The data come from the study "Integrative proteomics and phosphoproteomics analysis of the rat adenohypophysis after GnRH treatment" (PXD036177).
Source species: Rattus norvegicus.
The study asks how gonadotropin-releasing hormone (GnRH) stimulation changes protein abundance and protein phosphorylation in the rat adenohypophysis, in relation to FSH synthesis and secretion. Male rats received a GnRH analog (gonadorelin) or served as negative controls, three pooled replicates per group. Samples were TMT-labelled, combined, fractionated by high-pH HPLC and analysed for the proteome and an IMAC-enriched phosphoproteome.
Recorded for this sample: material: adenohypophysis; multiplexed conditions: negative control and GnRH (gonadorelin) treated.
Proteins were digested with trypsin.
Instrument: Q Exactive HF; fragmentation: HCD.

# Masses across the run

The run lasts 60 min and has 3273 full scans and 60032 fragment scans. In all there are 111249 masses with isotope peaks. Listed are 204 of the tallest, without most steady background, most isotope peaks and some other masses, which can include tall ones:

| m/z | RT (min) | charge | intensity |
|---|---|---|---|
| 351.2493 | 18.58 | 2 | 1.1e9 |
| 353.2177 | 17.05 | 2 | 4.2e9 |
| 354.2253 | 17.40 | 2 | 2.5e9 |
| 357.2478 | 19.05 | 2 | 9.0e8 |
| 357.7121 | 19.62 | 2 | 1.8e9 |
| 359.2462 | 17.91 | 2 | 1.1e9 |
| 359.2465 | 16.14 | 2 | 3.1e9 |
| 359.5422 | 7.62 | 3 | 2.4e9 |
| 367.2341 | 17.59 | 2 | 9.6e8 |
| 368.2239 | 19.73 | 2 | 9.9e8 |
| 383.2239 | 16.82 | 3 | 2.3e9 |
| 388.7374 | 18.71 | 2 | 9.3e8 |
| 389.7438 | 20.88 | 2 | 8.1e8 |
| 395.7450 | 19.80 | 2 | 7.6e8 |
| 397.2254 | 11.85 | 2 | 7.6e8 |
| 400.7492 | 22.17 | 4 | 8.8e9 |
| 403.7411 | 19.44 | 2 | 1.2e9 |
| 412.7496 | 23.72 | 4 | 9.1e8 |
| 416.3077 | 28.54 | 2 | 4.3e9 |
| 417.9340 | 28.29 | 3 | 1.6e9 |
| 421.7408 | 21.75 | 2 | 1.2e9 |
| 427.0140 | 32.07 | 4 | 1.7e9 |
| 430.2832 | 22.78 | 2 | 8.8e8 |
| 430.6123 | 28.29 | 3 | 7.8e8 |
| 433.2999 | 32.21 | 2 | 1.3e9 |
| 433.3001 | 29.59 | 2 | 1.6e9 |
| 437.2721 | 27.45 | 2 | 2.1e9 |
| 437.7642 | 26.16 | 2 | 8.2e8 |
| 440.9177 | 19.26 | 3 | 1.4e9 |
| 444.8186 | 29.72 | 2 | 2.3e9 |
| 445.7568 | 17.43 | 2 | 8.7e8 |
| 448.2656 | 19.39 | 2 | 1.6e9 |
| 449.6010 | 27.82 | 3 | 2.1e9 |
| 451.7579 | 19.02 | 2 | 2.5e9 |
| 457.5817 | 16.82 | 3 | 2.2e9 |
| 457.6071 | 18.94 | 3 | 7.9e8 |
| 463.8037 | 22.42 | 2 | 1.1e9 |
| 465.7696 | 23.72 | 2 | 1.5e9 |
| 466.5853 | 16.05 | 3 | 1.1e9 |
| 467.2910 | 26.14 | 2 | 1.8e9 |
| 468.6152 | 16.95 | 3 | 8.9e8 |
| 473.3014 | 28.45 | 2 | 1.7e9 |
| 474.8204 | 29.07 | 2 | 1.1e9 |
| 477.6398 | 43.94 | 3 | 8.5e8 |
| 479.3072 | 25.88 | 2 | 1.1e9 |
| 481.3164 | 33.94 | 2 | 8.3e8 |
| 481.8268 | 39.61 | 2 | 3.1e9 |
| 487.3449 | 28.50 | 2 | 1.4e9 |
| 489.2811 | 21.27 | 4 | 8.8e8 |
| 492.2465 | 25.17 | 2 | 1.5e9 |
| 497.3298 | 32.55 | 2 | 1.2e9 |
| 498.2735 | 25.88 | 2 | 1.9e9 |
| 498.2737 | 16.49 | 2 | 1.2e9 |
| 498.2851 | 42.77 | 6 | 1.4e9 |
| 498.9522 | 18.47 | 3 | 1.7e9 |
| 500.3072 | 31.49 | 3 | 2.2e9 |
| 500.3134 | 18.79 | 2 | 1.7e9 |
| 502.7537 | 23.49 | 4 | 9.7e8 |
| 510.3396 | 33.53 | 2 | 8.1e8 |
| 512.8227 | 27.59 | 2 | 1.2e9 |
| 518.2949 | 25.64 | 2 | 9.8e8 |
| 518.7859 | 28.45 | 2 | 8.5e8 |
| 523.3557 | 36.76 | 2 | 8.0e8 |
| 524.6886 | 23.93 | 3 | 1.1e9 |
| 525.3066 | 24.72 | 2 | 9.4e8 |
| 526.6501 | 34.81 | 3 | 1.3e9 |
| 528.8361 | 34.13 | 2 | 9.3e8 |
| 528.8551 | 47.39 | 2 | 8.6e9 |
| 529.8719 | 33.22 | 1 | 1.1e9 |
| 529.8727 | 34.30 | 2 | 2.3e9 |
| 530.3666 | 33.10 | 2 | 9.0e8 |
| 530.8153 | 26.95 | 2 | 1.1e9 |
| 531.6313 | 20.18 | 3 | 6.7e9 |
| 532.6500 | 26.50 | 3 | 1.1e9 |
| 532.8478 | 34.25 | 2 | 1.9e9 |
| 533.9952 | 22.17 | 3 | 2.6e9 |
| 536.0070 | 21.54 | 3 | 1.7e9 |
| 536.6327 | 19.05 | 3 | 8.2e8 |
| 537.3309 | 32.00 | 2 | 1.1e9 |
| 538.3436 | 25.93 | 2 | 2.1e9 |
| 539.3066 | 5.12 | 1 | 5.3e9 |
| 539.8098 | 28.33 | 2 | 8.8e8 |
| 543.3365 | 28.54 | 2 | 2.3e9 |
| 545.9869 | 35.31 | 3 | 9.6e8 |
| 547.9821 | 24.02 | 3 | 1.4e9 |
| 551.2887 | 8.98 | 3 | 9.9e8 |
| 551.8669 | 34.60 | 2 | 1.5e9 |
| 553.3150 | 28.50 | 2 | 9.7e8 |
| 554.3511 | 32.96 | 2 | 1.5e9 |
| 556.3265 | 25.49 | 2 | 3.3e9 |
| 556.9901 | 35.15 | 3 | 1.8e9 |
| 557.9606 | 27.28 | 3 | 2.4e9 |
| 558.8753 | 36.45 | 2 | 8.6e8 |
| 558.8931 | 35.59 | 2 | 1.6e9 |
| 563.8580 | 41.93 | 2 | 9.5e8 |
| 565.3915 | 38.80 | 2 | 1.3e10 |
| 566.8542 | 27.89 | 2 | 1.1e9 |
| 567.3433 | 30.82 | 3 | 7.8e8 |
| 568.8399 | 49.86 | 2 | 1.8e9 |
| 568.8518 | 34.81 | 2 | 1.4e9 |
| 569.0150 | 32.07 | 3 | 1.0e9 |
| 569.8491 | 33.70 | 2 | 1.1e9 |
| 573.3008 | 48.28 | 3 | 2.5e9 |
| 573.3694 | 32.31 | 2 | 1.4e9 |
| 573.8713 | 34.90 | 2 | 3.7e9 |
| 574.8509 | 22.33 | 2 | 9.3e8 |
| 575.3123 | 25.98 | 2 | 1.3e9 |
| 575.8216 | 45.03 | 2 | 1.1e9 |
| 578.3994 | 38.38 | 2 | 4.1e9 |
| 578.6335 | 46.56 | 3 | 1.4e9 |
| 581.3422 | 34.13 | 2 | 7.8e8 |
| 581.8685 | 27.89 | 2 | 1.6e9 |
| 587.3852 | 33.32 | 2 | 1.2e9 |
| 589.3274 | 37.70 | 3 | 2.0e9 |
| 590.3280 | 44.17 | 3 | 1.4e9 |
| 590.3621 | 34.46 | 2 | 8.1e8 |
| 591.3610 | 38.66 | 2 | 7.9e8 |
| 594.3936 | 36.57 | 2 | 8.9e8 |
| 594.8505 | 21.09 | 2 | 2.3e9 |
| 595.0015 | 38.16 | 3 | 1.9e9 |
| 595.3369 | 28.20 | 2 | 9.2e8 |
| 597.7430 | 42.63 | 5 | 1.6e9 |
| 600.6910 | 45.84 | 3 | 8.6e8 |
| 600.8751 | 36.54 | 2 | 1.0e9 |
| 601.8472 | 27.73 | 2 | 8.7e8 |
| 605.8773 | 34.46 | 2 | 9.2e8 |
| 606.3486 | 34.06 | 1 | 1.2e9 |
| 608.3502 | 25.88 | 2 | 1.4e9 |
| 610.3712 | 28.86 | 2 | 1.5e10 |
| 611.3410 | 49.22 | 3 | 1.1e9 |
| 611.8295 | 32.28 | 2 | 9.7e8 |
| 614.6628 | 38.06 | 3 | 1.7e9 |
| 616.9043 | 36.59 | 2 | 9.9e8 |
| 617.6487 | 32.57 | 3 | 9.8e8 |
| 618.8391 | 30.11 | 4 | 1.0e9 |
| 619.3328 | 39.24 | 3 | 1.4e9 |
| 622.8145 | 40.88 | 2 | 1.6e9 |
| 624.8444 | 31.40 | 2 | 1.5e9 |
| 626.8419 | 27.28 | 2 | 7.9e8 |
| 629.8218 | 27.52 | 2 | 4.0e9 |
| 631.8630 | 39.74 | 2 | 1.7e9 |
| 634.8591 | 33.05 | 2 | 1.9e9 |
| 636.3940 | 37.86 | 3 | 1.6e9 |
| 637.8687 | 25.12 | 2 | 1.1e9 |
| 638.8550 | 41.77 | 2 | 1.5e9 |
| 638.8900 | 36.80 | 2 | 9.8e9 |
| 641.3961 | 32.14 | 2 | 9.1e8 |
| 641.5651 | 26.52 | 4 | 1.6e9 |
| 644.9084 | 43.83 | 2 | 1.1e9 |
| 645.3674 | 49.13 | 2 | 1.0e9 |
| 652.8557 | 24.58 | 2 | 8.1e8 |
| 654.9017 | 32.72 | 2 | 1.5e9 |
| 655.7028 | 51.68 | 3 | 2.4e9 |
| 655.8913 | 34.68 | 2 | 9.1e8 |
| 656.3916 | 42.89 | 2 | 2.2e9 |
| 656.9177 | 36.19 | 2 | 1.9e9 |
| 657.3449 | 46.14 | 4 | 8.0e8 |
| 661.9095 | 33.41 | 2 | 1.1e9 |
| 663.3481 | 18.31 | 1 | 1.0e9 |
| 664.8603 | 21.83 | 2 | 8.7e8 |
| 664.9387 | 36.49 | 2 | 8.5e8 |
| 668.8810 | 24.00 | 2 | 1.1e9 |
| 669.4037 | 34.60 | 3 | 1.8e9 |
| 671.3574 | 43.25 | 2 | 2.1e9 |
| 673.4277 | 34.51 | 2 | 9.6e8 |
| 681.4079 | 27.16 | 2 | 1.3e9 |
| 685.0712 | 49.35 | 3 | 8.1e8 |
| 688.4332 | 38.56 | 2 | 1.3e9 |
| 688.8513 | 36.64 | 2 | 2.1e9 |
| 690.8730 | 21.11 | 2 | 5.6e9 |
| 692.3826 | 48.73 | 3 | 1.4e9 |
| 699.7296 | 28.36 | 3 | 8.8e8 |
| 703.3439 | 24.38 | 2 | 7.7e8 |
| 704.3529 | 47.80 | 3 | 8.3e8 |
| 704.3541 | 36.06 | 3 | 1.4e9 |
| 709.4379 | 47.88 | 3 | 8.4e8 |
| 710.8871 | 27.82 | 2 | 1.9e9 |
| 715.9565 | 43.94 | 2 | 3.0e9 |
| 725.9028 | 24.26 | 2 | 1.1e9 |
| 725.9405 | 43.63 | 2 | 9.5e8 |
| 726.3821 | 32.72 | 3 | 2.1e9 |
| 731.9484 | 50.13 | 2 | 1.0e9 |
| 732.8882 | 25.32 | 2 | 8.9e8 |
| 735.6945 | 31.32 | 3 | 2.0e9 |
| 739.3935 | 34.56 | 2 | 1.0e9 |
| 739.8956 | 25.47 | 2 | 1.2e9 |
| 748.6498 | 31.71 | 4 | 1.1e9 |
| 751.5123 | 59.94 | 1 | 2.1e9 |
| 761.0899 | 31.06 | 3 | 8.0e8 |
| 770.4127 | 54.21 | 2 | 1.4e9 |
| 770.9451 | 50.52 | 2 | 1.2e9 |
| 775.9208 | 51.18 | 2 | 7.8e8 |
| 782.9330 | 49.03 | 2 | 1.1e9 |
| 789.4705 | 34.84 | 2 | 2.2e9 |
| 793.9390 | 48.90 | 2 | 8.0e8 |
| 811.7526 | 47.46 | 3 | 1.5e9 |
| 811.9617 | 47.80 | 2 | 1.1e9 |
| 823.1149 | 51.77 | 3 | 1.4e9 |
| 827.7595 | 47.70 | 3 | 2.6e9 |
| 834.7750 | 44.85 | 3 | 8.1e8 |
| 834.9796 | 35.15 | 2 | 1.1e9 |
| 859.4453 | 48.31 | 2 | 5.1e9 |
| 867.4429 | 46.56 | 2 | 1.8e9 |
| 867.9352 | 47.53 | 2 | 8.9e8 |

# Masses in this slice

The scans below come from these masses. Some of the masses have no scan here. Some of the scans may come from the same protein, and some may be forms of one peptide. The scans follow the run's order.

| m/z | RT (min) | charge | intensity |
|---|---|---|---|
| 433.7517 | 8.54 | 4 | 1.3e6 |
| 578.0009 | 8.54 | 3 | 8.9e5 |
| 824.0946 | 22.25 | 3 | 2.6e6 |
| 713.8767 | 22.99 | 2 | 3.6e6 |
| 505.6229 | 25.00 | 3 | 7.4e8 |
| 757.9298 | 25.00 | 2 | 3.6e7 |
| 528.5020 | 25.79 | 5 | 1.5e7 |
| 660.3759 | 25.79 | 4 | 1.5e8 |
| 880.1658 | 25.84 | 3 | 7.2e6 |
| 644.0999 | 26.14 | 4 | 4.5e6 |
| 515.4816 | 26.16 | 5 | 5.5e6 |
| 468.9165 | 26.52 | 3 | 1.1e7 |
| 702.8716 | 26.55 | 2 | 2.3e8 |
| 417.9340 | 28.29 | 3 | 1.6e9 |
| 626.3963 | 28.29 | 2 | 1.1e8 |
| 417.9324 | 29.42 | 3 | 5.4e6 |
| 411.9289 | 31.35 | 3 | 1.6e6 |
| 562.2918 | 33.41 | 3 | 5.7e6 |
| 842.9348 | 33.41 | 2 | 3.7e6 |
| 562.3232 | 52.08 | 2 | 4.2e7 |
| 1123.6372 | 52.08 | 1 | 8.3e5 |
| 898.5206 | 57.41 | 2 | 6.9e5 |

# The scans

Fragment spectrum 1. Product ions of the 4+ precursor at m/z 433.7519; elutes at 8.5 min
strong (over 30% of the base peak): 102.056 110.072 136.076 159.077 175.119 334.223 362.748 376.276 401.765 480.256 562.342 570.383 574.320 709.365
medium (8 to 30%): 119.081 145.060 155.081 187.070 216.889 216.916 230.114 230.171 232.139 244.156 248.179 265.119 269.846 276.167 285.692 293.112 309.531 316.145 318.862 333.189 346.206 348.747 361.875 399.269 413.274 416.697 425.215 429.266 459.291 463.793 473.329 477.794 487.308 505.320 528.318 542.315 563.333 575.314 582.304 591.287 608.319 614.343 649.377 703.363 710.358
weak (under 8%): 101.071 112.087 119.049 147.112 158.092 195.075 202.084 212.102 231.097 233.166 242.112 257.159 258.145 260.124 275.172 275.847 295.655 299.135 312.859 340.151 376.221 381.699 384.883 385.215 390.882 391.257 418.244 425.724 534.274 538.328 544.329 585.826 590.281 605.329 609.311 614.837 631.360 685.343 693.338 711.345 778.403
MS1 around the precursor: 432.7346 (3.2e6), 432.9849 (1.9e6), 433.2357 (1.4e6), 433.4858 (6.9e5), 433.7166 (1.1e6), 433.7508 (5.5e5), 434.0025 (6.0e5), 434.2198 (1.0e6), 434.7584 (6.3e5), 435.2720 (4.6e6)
Peptide call: (tmt)-K(tmt)HTEESGEK(tmt), firm, 99%
Labelled peaks: {"y1": 376.276, "immonium E": 102.056, "y3": 562.342, "b2++": 362.748, "immonium H": 110.072, "cleaved tag": 230.171, "b5++": 542.315, "b4++": 477.794, "y2": 505.320, "y4": 649.377, "b7++": 614.343, "y2-H2O": 487.308, "b3++": 413.274, "b4+++": 318.862, "y2-H2O++": 244.156, "b5+++": 361.875, "b6++": 585.826, "b7-H2O++": 605.329, "b6+++": 390.882, "y3-H2O": 544.329, "b3+++": 275.847, "y4-H2O": 631.360, "y5": 778.403}

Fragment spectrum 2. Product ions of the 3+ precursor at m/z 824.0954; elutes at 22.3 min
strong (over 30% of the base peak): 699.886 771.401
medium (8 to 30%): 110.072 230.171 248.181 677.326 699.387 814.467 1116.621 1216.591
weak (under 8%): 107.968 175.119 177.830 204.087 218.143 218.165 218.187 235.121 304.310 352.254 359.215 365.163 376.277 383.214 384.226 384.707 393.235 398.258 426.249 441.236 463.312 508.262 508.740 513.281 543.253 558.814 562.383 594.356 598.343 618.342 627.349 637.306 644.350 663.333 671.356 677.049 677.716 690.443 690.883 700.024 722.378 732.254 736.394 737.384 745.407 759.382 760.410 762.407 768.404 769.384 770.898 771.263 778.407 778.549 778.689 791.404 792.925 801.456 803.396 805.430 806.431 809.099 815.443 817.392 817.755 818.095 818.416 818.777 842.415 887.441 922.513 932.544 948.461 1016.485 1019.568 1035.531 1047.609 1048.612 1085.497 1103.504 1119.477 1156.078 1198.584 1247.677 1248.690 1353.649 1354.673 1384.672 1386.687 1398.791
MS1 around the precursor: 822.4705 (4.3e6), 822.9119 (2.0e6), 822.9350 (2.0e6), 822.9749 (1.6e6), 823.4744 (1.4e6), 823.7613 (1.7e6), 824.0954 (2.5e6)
Peptide call: (tmt)-EAVDDQESLHPSNQQVSK(tmt) isolated at M+1, firm, 99%
Labelled peaks: {"y8": 1116.621, "immonium H": 110.072, "b9": 1216.591, "cleaved tag": 230.171, "b10++": 677.326, "y1": 376.277, "y8++": 558.814, "b8": 1103.504, "y2": 463.312, "b10": 1353.649, "precursor-NH3+++": 818.095, "b5": 759.382, "y3": 562.383, "b9-H2O": 1198.584, "y7": 1019.568, "b4": 644.350, "b8-H2O": 1085.497, "y4": 690.443, "b7": 1016.485, "y9-H2O++": 618.342, "precursor-H2O+++": 817.755, "b1": 359.215, "b6": 887.441, "y6": 932.544, "y9++": 627.349, "b13-H2O++": 817.392, "b12++": 769.384, "y5-NH3": 801.456}

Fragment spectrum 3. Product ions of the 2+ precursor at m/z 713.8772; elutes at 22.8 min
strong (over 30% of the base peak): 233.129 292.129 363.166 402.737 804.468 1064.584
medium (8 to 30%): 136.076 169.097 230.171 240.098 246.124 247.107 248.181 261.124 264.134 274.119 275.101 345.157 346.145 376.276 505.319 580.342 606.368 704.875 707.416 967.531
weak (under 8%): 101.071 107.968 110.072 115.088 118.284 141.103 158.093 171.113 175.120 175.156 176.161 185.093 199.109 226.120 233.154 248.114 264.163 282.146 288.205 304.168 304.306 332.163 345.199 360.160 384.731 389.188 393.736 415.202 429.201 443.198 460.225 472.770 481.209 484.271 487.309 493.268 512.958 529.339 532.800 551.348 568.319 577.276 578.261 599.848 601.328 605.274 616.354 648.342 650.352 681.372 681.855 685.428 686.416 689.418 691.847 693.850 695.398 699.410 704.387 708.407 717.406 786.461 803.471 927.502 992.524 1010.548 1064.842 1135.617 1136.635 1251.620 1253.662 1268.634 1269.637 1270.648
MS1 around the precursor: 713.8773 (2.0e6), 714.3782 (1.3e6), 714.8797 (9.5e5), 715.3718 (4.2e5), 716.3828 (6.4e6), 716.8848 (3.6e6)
Peptide call: QYAPYPTTEK(tmt), firm, 99%
Labelled peaks: {"y5": 804.468, "y7": 1064.584, "b3": 363.166, "y5++": 402.737, "int. PY-CO": 233.129, "b2": 292.129, "a2": 264.134, "y1": 376.276, "cleaved tag": 230.171, "b3-H2O": 345.157, "y3": 606.368, "b2-H2O": 274.119, "precursor-H2O++": 704.875, "int. PY": 261.124, "y2": 505.319, "y6": 967.531, "y4": 707.416, "immonium Y": 136.076, "b2-NH3": 275.101, "int. AP": 169.097, "y8": 1135.617, "y6++": 484.271, "a1": 101.071, "y8++": 568.319, "int. PT": 199.109, "int. YAP": 332.163, "y5-H2O++": 393.736, "b4-NH3": 443.198, "int. PT-CO": 171.113, "y5-H2O": 786.461, "y7++": 532.800, "int. AP-CO": 141.103, "b5-H2O": 605.274, "b4": 460.225, "y2-H2O": 487.309, "int. PTTE": 429.201}

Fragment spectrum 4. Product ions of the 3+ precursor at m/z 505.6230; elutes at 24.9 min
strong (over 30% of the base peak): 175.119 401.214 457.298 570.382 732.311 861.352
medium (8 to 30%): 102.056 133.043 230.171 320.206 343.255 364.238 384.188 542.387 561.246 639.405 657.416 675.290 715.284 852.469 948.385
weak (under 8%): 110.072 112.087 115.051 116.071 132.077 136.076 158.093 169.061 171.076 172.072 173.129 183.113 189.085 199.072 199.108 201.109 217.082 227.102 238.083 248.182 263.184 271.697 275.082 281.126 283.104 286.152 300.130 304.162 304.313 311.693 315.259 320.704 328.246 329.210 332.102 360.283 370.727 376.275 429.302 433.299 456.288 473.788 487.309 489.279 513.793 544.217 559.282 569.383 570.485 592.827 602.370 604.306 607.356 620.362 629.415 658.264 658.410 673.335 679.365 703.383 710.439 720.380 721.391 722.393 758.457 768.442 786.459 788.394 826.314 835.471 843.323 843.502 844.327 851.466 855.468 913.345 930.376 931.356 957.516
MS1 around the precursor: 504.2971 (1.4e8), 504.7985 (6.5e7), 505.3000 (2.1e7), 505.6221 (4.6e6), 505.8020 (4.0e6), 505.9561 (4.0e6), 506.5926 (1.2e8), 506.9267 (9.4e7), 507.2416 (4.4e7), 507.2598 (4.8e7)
Peptide call: (tmt)-LLRDPSDASVGR, firm, 99%
Labelled peaks: {"y4-NH3": 401.214, "y1": 175.119, "b1": 343.255, "cleaved tag": 230.171, "b4++": 364.238, "y5": 489.279, "y8": 788.394, "b7++": 513.793, "a1": 315.259, "y4-NH3++": 201.109, "y1-NH3": 158.093, "immonium R-NH3": 112.087, "b4-NH3": 710.439, "b9++": 592.827, "y6": 604.306}
Probable second peptide in the scan: (tmt)-INISEGNC(cam)PER/3 at m/z 506.59, with y2 304.162, b2 457.298, y4 561.246, b3 570.382, b4 657.416, y5 675.290, y6 732.311, b5 786.459, y7 861.352, y8 948.385, b7 957.516

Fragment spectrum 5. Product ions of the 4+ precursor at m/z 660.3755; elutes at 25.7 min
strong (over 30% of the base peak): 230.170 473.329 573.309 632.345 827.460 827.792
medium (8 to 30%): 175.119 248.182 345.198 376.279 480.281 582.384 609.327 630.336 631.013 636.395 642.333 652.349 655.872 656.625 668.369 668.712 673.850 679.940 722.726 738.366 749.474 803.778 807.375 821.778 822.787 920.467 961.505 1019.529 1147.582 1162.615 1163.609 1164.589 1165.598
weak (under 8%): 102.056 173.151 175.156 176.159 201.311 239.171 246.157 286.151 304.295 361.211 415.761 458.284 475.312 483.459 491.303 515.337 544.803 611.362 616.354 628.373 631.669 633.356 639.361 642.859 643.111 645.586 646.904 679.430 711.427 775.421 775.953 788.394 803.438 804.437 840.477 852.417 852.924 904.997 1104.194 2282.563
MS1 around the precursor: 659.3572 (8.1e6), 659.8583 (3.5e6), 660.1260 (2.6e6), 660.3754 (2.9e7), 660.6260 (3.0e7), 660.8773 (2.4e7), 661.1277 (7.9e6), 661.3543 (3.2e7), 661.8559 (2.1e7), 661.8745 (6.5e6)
Peptide call: (tmt)-GGK(tmt)EEEEEEGK(tmt)IYPK(tmt), firm, 99%
Labelled peaks: {"y2": 473.329, "cleaved tag": 230.170, "b13+++": 722.726, "y3": 636.395, "b12+++": 668.369, "y6++": 582.384, "y1": 376.279, "y4": 749.474, "b5++": 480.281, "b8++": 673.850, "b7++": 609.327, "precursor-H2O++++": 655.872, "b9++": 738.366, "int. K(tmt)EE": 616.354, "b4++": 415.761, "b6++": 544.803, "y9++": 775.953, "y8++": 711.427, "y7++": 646.904, "y10++": 840.477, "immonium E": 102.056, "y11++": 904.997}
Probable second peptide in the scan: (tmt)-MSTEEIVQR/2 at m/z 661.35, with y1 175.119, b5 807.375, b6 920.467, y8 961.505, b7 1019.529

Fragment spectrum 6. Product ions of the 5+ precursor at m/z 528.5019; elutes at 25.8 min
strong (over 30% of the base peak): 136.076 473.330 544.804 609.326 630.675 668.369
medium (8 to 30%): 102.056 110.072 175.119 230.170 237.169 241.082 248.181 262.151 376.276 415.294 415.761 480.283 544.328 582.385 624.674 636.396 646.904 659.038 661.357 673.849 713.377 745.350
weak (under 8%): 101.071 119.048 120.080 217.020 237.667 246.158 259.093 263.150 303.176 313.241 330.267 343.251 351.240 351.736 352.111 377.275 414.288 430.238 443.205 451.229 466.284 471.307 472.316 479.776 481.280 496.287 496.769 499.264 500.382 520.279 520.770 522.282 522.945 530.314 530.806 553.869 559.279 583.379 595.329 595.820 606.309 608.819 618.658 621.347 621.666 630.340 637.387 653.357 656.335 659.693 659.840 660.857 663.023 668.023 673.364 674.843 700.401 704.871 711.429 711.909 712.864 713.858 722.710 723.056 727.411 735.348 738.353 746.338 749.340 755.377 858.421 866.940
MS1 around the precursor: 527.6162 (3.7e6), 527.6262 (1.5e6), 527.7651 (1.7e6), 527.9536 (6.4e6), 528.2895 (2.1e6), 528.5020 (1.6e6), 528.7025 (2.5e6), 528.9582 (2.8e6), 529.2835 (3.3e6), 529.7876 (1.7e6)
The same neutral mass as scan 5, in a different charge state and at about the same time. Shared peaks include that scan's b8++, b12+++, y1, y2, y3, y6++, y7++ and y8++.
Peptide call: (tmt)-GGK(tmt)EEEEEEGK(tmt)IYPK(tmt), firm, 99%
Labelled peaks: {"y2": 473.330, "b11+++": 630.675, "immonium Y": 136.076, "b7++": 609.326, "b6++": 544.804, "b12+++": 668.369, "cleaved tag": 230.170, "immonium E": 102.056, "b5++": 480.283, "y1": 376.276, "b8++": 673.849, "y2++": 237.169, "y6++": 582.385, "b4++": 415.761, "y7++": 646.904, "y3": 636.396, "int. EE-H2O": 241.082, "int. GK(tmt)E": 544.328, "b3++": 351.240, "int. EE": 259.093, "y8++": 711.429, "y5++": 553.869}

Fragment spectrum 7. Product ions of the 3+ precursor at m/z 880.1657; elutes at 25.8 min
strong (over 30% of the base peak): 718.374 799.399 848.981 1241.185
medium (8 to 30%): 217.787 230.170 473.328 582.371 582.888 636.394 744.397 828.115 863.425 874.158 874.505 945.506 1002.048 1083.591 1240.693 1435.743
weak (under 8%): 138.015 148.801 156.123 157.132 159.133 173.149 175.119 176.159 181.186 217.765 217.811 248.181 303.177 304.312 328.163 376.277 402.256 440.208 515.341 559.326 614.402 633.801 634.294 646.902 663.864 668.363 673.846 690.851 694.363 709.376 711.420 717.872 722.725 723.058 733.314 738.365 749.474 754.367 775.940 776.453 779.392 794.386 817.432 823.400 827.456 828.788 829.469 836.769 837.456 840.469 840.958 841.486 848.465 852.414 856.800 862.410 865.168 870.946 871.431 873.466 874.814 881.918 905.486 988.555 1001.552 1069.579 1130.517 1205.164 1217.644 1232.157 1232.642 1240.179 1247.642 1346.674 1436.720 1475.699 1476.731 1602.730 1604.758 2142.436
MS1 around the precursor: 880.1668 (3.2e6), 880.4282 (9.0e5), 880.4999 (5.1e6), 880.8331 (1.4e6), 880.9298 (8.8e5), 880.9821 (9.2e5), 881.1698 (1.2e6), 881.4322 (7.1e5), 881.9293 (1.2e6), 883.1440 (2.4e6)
Same neutral mass as scan 6, in a different charge state and at about the same time. Shared peaks include scan 6's b8++, y1, y2, y3, y6++, y7++ and y8++.
Peptide call: (tmt)-GGK(tmt)EEEEEEGK(tmt)IYPK(tmt), firm, 99%
Labelled peaks: {"y2": 473.328, "cleaved tag": 230.170, "y6++": 582.371, "b13++": 1083.591, "y3": 636.394, "b12++": 1002.048, "b11++": 945.506, "precursor-NH3+++": 874.505, "precursor-H2O+++": 874.158, "y4": 749.474, "y7++": 646.902, "b9": 1475.699, "y8++": 711.420, "b8": 1346.674, "y10++": 840.469, "y1": 376.277, "y9++": 775.940, "b9++": 738.365, "b7": 1217.644, "b8++": 673.846}

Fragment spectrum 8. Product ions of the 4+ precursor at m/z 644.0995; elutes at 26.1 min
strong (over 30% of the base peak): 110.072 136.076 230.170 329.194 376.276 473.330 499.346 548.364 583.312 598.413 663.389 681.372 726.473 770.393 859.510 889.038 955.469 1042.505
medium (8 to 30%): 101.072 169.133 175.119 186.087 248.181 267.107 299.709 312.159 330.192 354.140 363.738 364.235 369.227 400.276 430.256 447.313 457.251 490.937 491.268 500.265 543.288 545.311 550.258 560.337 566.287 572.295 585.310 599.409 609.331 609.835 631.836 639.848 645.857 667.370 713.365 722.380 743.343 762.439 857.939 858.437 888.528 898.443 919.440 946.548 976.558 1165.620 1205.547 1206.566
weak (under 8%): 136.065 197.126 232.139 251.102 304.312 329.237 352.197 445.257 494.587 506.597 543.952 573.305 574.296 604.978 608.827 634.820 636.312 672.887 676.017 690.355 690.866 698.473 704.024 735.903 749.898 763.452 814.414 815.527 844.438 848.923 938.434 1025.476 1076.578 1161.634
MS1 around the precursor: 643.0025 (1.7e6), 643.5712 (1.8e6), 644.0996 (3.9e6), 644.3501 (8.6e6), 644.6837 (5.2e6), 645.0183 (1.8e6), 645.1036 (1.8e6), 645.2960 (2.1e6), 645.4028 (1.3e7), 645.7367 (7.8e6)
Peptide call: (tmt)-RLLDEGHDPVHESPVDTAK(tmt), firm, 99%
Labelled peaks: {"b8++": 583.312, "immonium H": 110.072, "b2": 499.346, "y4": 663.389, "b10++": 681.372, "y6": 859.510, "y1": 376.276, "y3": 548.364, "cleaved tag": 230.170, "y2": 447.313, "b9++": 631.836, "y7": 946.548, "b12+++": 543.288, "b13+++": 572.295, "b4++": 364.235, "b11+++": 500.265, "b13++ iso1": 858.437, "precursor-NH3++++": 639.848, "y6++": 430.256, "b8": 1165.620, "b13++": 857.939, "int. PVHES": 550.258, "int. HES": 354.140, "b8-H2O++": 574.296, "b11++": 749.898, "b12++": 814.414, "b13-H2O++": 848.923, "y14+++": 573.305, "b16+++": 676.017}

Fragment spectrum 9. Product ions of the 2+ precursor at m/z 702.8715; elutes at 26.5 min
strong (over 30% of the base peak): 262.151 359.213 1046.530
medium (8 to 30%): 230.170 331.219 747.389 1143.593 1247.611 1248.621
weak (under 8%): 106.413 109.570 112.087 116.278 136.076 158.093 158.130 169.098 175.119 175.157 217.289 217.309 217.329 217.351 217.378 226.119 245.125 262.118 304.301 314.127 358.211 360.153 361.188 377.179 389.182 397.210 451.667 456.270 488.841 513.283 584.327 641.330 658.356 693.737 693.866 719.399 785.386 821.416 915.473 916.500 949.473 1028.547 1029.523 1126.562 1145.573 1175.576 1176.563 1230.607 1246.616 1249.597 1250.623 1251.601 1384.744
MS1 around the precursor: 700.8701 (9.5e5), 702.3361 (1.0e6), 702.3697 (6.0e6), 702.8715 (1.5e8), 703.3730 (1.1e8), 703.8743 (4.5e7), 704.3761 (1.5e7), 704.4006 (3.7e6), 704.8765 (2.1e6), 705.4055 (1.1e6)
Peptide call: (tmt)-EPGAYPALDSR, firm, 99%
Labelled peaks: {"y2": 262.151, "b1": 359.213, "y10": 1046.530, "b9": 1143.593, "a1": 331.219, "b5": 747.389, "cleaved tag": 230.170, "b4": 584.327, "y1": 175.119, "y6": 658.356, "int. PALD": 397.210, "a5": 719.399, "y2-NH3": 245.125, "int. PGAY": 389.182, "b7": 915.473, "y7": 821.416, "immonium R-NH3": 112.087, "precursor-H2O++": 693.866, "b3": 513.283, "y6-NH3": 641.330, "b2": 456.270, "int. PGA": 226.119, "b8": 1028.547, "y9": 949.473, "y3": 377.179, "b10": 1230.607, "y1-NH3": 158.093, "int. PA": 169.098, "immonium Y": 136.076, "y3-NH3": 360.153}

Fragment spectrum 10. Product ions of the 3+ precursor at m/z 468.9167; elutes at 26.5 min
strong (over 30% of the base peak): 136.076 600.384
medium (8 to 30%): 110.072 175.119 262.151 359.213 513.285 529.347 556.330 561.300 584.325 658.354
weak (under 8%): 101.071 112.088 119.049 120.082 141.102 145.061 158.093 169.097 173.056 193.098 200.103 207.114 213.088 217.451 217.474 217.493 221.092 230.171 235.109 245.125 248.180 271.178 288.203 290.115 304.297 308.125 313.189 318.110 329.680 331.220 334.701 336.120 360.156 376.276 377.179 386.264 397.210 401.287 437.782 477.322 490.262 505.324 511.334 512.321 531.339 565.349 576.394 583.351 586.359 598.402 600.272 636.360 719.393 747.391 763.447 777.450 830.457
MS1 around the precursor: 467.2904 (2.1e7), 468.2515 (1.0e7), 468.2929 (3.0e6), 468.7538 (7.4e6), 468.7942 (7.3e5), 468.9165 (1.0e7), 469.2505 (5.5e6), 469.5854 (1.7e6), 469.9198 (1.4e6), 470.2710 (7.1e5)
The same neutral mass as scan 9, in a different charge state and at about the same time. Shared peaks include scan 9's b1, b3, b4, b5, y1, y2, y3 and y6.
Peptide call: (tmt)-EPGAYPALDSR, firm, 99%
Labelled peaks: {"immonium Y": 136.076, "b4": 584.325, "y2": 262.151, "y6": 658.354, "y1": 175.119, "b1": 359.213, "y5": 561.300, "a4": 556.330, "b3": 513.285, "b5": 747.391, "y6++": 329.680, "cleaved tag": 230.171, "int. PA": 169.097, "y4": 490.262, "int. PA-CO": 141.102, "a5": 719.393, "y1-NH3": 158.093, "int. AY-CO": 207.114, "y3": 377.179, "immonium R-NH3": 112.088, "a1": 331.220, "int. PALD": 397.210, "y2-NH3": 245.125, "int. AY": 235.109, "y3-NH3": 360.156}

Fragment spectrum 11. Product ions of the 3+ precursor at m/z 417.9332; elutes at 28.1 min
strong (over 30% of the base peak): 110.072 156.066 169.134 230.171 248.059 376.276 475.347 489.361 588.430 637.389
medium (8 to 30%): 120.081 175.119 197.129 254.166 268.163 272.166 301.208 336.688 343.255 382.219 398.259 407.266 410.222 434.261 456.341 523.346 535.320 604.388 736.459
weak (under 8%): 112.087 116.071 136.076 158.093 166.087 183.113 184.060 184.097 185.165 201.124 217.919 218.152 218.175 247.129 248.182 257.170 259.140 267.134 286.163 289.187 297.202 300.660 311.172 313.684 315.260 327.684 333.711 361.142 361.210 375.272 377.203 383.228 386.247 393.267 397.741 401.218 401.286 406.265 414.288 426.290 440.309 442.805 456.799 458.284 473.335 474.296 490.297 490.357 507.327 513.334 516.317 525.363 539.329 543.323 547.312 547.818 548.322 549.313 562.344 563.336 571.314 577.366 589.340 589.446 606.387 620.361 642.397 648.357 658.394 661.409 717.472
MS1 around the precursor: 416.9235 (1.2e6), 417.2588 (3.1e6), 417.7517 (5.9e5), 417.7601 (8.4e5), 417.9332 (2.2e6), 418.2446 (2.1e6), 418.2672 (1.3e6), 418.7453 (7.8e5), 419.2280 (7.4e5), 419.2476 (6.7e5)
Peptide call: (tmt)-APHLDLK(tmt), firm, 98%
Labelled peaks: {"y1": 376.276, "immonium H": 110.072, "y2": 489.361, "cleaved tag": 230.171, "y3": 604.388, "b3++": 268.163, "b3": 535.320, "b2": 398.259, "b1": 301.208, "b5++": 382.219, "a3": 507.327, "y4": 717.472}

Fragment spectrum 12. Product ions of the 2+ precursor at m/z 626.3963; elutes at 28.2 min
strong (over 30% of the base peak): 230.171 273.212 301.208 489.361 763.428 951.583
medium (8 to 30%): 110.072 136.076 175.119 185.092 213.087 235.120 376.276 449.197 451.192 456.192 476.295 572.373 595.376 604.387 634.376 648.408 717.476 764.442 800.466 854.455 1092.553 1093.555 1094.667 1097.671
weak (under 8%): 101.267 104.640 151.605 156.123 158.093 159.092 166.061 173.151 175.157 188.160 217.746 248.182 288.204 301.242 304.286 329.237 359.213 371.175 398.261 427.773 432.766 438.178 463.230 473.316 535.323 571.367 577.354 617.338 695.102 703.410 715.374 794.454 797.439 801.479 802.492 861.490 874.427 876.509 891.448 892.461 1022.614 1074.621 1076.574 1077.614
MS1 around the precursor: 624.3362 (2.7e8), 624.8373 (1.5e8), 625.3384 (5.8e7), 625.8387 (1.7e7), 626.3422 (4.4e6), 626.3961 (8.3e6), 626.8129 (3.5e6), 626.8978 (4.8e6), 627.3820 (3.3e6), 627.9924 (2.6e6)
Same neutral mass as scan 11, in a different charge state and at about the same time. Recurring here: scan 11's b1, b2, b3, y1, y2, y3 and y4.
Peptide call: (tmt)-APHLDLK(tmt), firm, 99%
Labelled peaks: {"b1": 301.208, "cleaved tag": 230.171, "y6": 951.583, "y2": 489.361, "a1": 273.212, "b5": 763.428, "y1": 376.276, "y3": 604.387, "y4": 717.476, "int. PH": 235.120, "y6++": 476.295, "immonium H": 110.072, "b4": 648.408, "b3": 535.323, "int. PHLD": 463.230, "y5++": 427.773, "b2": 398.261, "b6": 876.509}

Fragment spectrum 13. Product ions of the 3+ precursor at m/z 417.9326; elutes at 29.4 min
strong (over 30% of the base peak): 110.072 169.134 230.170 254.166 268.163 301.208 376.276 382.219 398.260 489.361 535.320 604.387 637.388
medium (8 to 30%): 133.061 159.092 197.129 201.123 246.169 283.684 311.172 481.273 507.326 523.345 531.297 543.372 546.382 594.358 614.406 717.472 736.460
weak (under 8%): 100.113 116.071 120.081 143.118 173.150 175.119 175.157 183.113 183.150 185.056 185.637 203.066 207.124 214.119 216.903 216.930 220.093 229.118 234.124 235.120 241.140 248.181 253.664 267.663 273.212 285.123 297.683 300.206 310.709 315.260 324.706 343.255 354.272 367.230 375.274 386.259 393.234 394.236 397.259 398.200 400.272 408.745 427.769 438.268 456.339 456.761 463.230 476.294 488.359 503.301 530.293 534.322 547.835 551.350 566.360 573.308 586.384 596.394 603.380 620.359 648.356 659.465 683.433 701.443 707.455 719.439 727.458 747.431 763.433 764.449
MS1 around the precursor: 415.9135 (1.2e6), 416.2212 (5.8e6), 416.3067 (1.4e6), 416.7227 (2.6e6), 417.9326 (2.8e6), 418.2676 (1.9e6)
Same precursor as scan 11. The peaks in common include that scan's b2, b3, b3++, b5++, y1, y2, y3 and y4.
Peptide call: (tmt)-APHLDLK(tmt), firm, 99%
Labelled peaks: {"y1": 376.276, "y3": 604.387, "y2": 489.361, "immonium H": 110.072, "b3++": 268.163, "b3": 535.320, "b2": 398.260, "b1": 301.208, "b5++": 382.219, "cleaved tag": 230.170, "y4": 717.472, "a3": 507.326, "int. LD-CO": 201.123, "b4++": 324.706, "int. LD": 229.118, "int. PH-CO": 207.124, "int. PH": 235.120, "y6++": 476.294, "b5": 763.433, "a1": 273.212, "int. PHLD": 463.230, "y5++": 427.769}

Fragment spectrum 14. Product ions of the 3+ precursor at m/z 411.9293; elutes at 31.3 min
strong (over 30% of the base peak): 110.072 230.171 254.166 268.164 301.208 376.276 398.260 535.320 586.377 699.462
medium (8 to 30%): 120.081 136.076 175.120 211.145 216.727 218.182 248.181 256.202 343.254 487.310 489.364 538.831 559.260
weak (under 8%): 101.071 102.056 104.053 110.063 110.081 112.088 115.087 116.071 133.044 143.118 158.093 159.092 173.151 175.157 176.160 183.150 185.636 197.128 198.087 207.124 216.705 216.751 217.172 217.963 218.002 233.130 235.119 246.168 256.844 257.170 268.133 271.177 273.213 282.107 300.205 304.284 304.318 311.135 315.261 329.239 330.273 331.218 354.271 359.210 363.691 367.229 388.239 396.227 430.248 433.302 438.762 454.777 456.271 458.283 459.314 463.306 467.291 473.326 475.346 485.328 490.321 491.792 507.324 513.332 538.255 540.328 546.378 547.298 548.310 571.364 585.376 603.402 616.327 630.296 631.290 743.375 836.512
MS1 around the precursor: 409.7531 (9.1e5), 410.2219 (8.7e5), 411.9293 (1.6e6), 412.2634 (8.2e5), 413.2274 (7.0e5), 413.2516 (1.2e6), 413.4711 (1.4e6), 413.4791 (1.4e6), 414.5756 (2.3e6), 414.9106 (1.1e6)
Compared with scan 13, this peptide measures about 18.01 Da lighter. Recurring here: scan 13's b1, b2, b3, b3++, y1 and y2. Shifted by that mass, divided by the ion's charge: scan 13's y3 to 586.377, y4 to 699.462, y6++ to 467.291.
Peptide call: (tmt)-APHLD(-h2o)LK(tmt), good, 90%
Labelled peaks: {"immonium H": 110.072, "y3": 586.377, "y4": 699.462, "y1": 376.276, "cleaved tag": 230.171, "b1": 301.208, "b2": 398.260, "b3++": 268.164, "b3": 535.320, "y2": 489.364, "y6++": 467.291, "a3": 507.324, "int. PH-CO": 207.124, "a1": 273.213, "int. PH": 235.119, "y6-H2O++": 458.283}

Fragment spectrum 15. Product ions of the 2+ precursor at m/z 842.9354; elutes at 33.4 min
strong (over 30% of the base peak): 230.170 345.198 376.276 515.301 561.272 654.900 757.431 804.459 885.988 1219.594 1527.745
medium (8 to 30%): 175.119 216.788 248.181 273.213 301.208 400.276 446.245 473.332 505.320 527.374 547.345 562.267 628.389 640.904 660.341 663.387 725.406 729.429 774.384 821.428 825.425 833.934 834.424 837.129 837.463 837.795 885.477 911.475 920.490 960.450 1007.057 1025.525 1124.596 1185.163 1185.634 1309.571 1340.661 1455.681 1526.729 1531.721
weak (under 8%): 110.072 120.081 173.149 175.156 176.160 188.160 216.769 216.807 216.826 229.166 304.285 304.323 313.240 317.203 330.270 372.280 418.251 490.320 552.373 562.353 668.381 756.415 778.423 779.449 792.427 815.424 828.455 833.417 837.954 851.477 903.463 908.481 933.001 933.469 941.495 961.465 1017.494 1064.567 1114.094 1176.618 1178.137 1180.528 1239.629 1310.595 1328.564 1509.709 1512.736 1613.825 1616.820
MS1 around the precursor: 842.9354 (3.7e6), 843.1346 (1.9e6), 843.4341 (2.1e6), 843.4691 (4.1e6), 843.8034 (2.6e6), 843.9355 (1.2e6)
Peptide call: (tmt)-SEDVNWGYEK(tmt), firm, 99%
Labelled peaks: {"cleaved tag": 230.170, "y1": 376.276, "b3": 561.272, "precursor-NH3++": 834.424, "precursor-H2O++": 833.934, "b5": 774.384, "y7": 1124.596, "y4": 725.406, "y6": 1025.525, "y5": 911.475, "y2": 505.320, "b4": 660.341, "b2": 446.245, "b1": 317.203, "y8": 1239.629, "y3": 668.381, "b7": 1017.494, "a2": 418.251}

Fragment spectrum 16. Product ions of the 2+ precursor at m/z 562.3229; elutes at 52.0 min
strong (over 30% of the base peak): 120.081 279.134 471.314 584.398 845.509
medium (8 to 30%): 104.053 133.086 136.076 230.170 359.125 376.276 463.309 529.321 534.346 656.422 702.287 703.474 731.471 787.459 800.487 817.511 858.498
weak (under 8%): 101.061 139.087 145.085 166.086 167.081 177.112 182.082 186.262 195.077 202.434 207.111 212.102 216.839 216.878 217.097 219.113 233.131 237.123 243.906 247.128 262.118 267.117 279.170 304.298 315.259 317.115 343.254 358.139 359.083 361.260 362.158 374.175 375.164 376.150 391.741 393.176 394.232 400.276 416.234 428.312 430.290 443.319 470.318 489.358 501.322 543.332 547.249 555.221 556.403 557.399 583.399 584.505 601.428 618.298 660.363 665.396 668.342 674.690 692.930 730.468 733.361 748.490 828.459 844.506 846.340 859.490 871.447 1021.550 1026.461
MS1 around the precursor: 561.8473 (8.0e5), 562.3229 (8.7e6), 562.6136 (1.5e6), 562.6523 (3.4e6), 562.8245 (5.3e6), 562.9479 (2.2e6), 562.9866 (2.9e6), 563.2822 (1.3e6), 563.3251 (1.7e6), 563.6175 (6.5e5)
Peptide call: (tmt)-LGALFNPY, firm, 99%
Labelled peaks: {"y2": 279.134, "b4": 584.398, "b6": 845.509, "immonium F": 120.081, "b3": 471.314, "b5": 731.471, "immonium Y": 136.076, "cleaved tag": 230.170, "a6": 817.511, "a5": 703.474, "a4": 556.403, "b1": 343.254, "int. FN": 262.118, "int. NP": 212.102, "b2": 400.276, "a3": 443.319, "a1": 315.259, "y3": 393.176, "y1": 182.082, "y3-NH3": 376.150, "y3-H2O": 375.164}

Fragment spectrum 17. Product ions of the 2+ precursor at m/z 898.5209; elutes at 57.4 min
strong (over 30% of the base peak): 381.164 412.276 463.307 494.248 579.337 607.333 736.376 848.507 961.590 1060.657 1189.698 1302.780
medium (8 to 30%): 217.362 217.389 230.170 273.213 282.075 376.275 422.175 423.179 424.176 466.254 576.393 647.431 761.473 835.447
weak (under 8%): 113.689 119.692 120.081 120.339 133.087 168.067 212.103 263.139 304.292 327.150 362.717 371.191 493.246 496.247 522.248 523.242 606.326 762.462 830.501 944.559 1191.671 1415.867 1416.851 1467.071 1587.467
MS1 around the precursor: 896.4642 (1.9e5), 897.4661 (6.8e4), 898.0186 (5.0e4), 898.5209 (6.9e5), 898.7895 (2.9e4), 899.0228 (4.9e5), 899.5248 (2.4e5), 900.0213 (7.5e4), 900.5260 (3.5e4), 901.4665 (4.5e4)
Peptide call: (tmt)-C(triox)IIEVLSNALSK(tmt), good, 90%
Labelled peaks: {"b1": 381.164, "b2": 494.248, "b4": 736.376, "y7": 961.590, "y6": 848.507, "b3": 607.333, "y8": 1060.657, "y2": 463.307, "a3": 579.337, "y9": 1189.698, "y10": 1302.780, "y1": 376.275, "y5": 761.473, "b5": 835.447, "y3": 576.393, "cleaved tag": 230.170, "y4": 647.431, "a2": 466.254, "y7-NH3": 944.559, "y11": 1415.867, "y6-H2O": 830.501}

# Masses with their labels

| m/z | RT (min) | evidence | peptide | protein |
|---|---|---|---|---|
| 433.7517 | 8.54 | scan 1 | (tmt)-K(tmt)HTEESGEK(tmt) | Chgb |
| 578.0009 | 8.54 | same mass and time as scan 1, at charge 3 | (tmt)-K(tmt)HTEESGEK(tmt) | Chgb |
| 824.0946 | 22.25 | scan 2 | (tmt)-EAVDDQESLHPSNQQVSK(tmt) isolated at M+1 | Chgb |
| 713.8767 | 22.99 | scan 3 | QYAPYPTTEK(tmt) | Chgb |
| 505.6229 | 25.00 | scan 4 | (tmt)-LLRDPSDASVGR | Chgb |
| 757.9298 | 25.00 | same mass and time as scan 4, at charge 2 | (tmt)-LLRDPSDASVGR | Chgb |
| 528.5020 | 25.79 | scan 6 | (tmt)-GGK(tmt)EEEEEEGK(tmt)IYPK(tmt) | Chgb |
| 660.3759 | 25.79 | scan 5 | (tmt)-GGK(tmt)EEEEEEGK(tmt)IYPK(tmt) | Chgb |
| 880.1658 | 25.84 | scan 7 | (tmt)-GGK(tmt)EEEEEEGK(tmt)IYPK(tmt) | Chgb |
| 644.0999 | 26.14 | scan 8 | (tmt)-RLLDEGHDPVHESPVDTAK(tmt) | Chgb |
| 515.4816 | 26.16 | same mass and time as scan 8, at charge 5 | (tmt)-RLLDEGHDPVHESPVDTAK(tmt) | Chgb |
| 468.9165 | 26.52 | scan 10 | (tmt)-EPGAYPALDSR | Chgb |
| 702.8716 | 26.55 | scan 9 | (tmt)-EPGAYPALDSR | Chgb |
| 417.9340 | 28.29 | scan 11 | (tmt)-APHLDLK(tmt) | Chgb |
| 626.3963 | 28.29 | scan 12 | (tmt)-APHLDLK(tmt) | Chgb |
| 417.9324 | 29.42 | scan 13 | (tmt)-APHLDLK(tmt) | Chgb |
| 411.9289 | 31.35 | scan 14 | (tmt)-APHLD(-h2o)LK(tmt) | Chgb |
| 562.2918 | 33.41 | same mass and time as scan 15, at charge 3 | (tmt)-SEDVNWGYEK(tmt) | Chgb |
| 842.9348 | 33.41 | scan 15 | (tmt)-SEDVNWGYEK(tmt) | Chgb |
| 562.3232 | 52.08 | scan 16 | (tmt)-LGALFNPY | Chgb |
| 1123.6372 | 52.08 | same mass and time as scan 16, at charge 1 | (tmt)-LGALFNPY | Chgb |
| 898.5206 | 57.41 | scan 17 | (tmt)-C(triox)IIEVLSNALSK(tmt) | Chgb |

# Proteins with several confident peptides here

- Scans 1, 2, 3, 4, 5, 6, 7, 8, 9, 10, 11, 12, 13, 14, 15, 16 and 17: 11 peptides of Secretogranin-1 (Chgb, O35314). These scans cover residues 36-47, 85-96, 131-148, 159-173, 185-193, 420-430, 434-452, 500-509, 513-520, 574-583 and 589-595 of its 675 residues.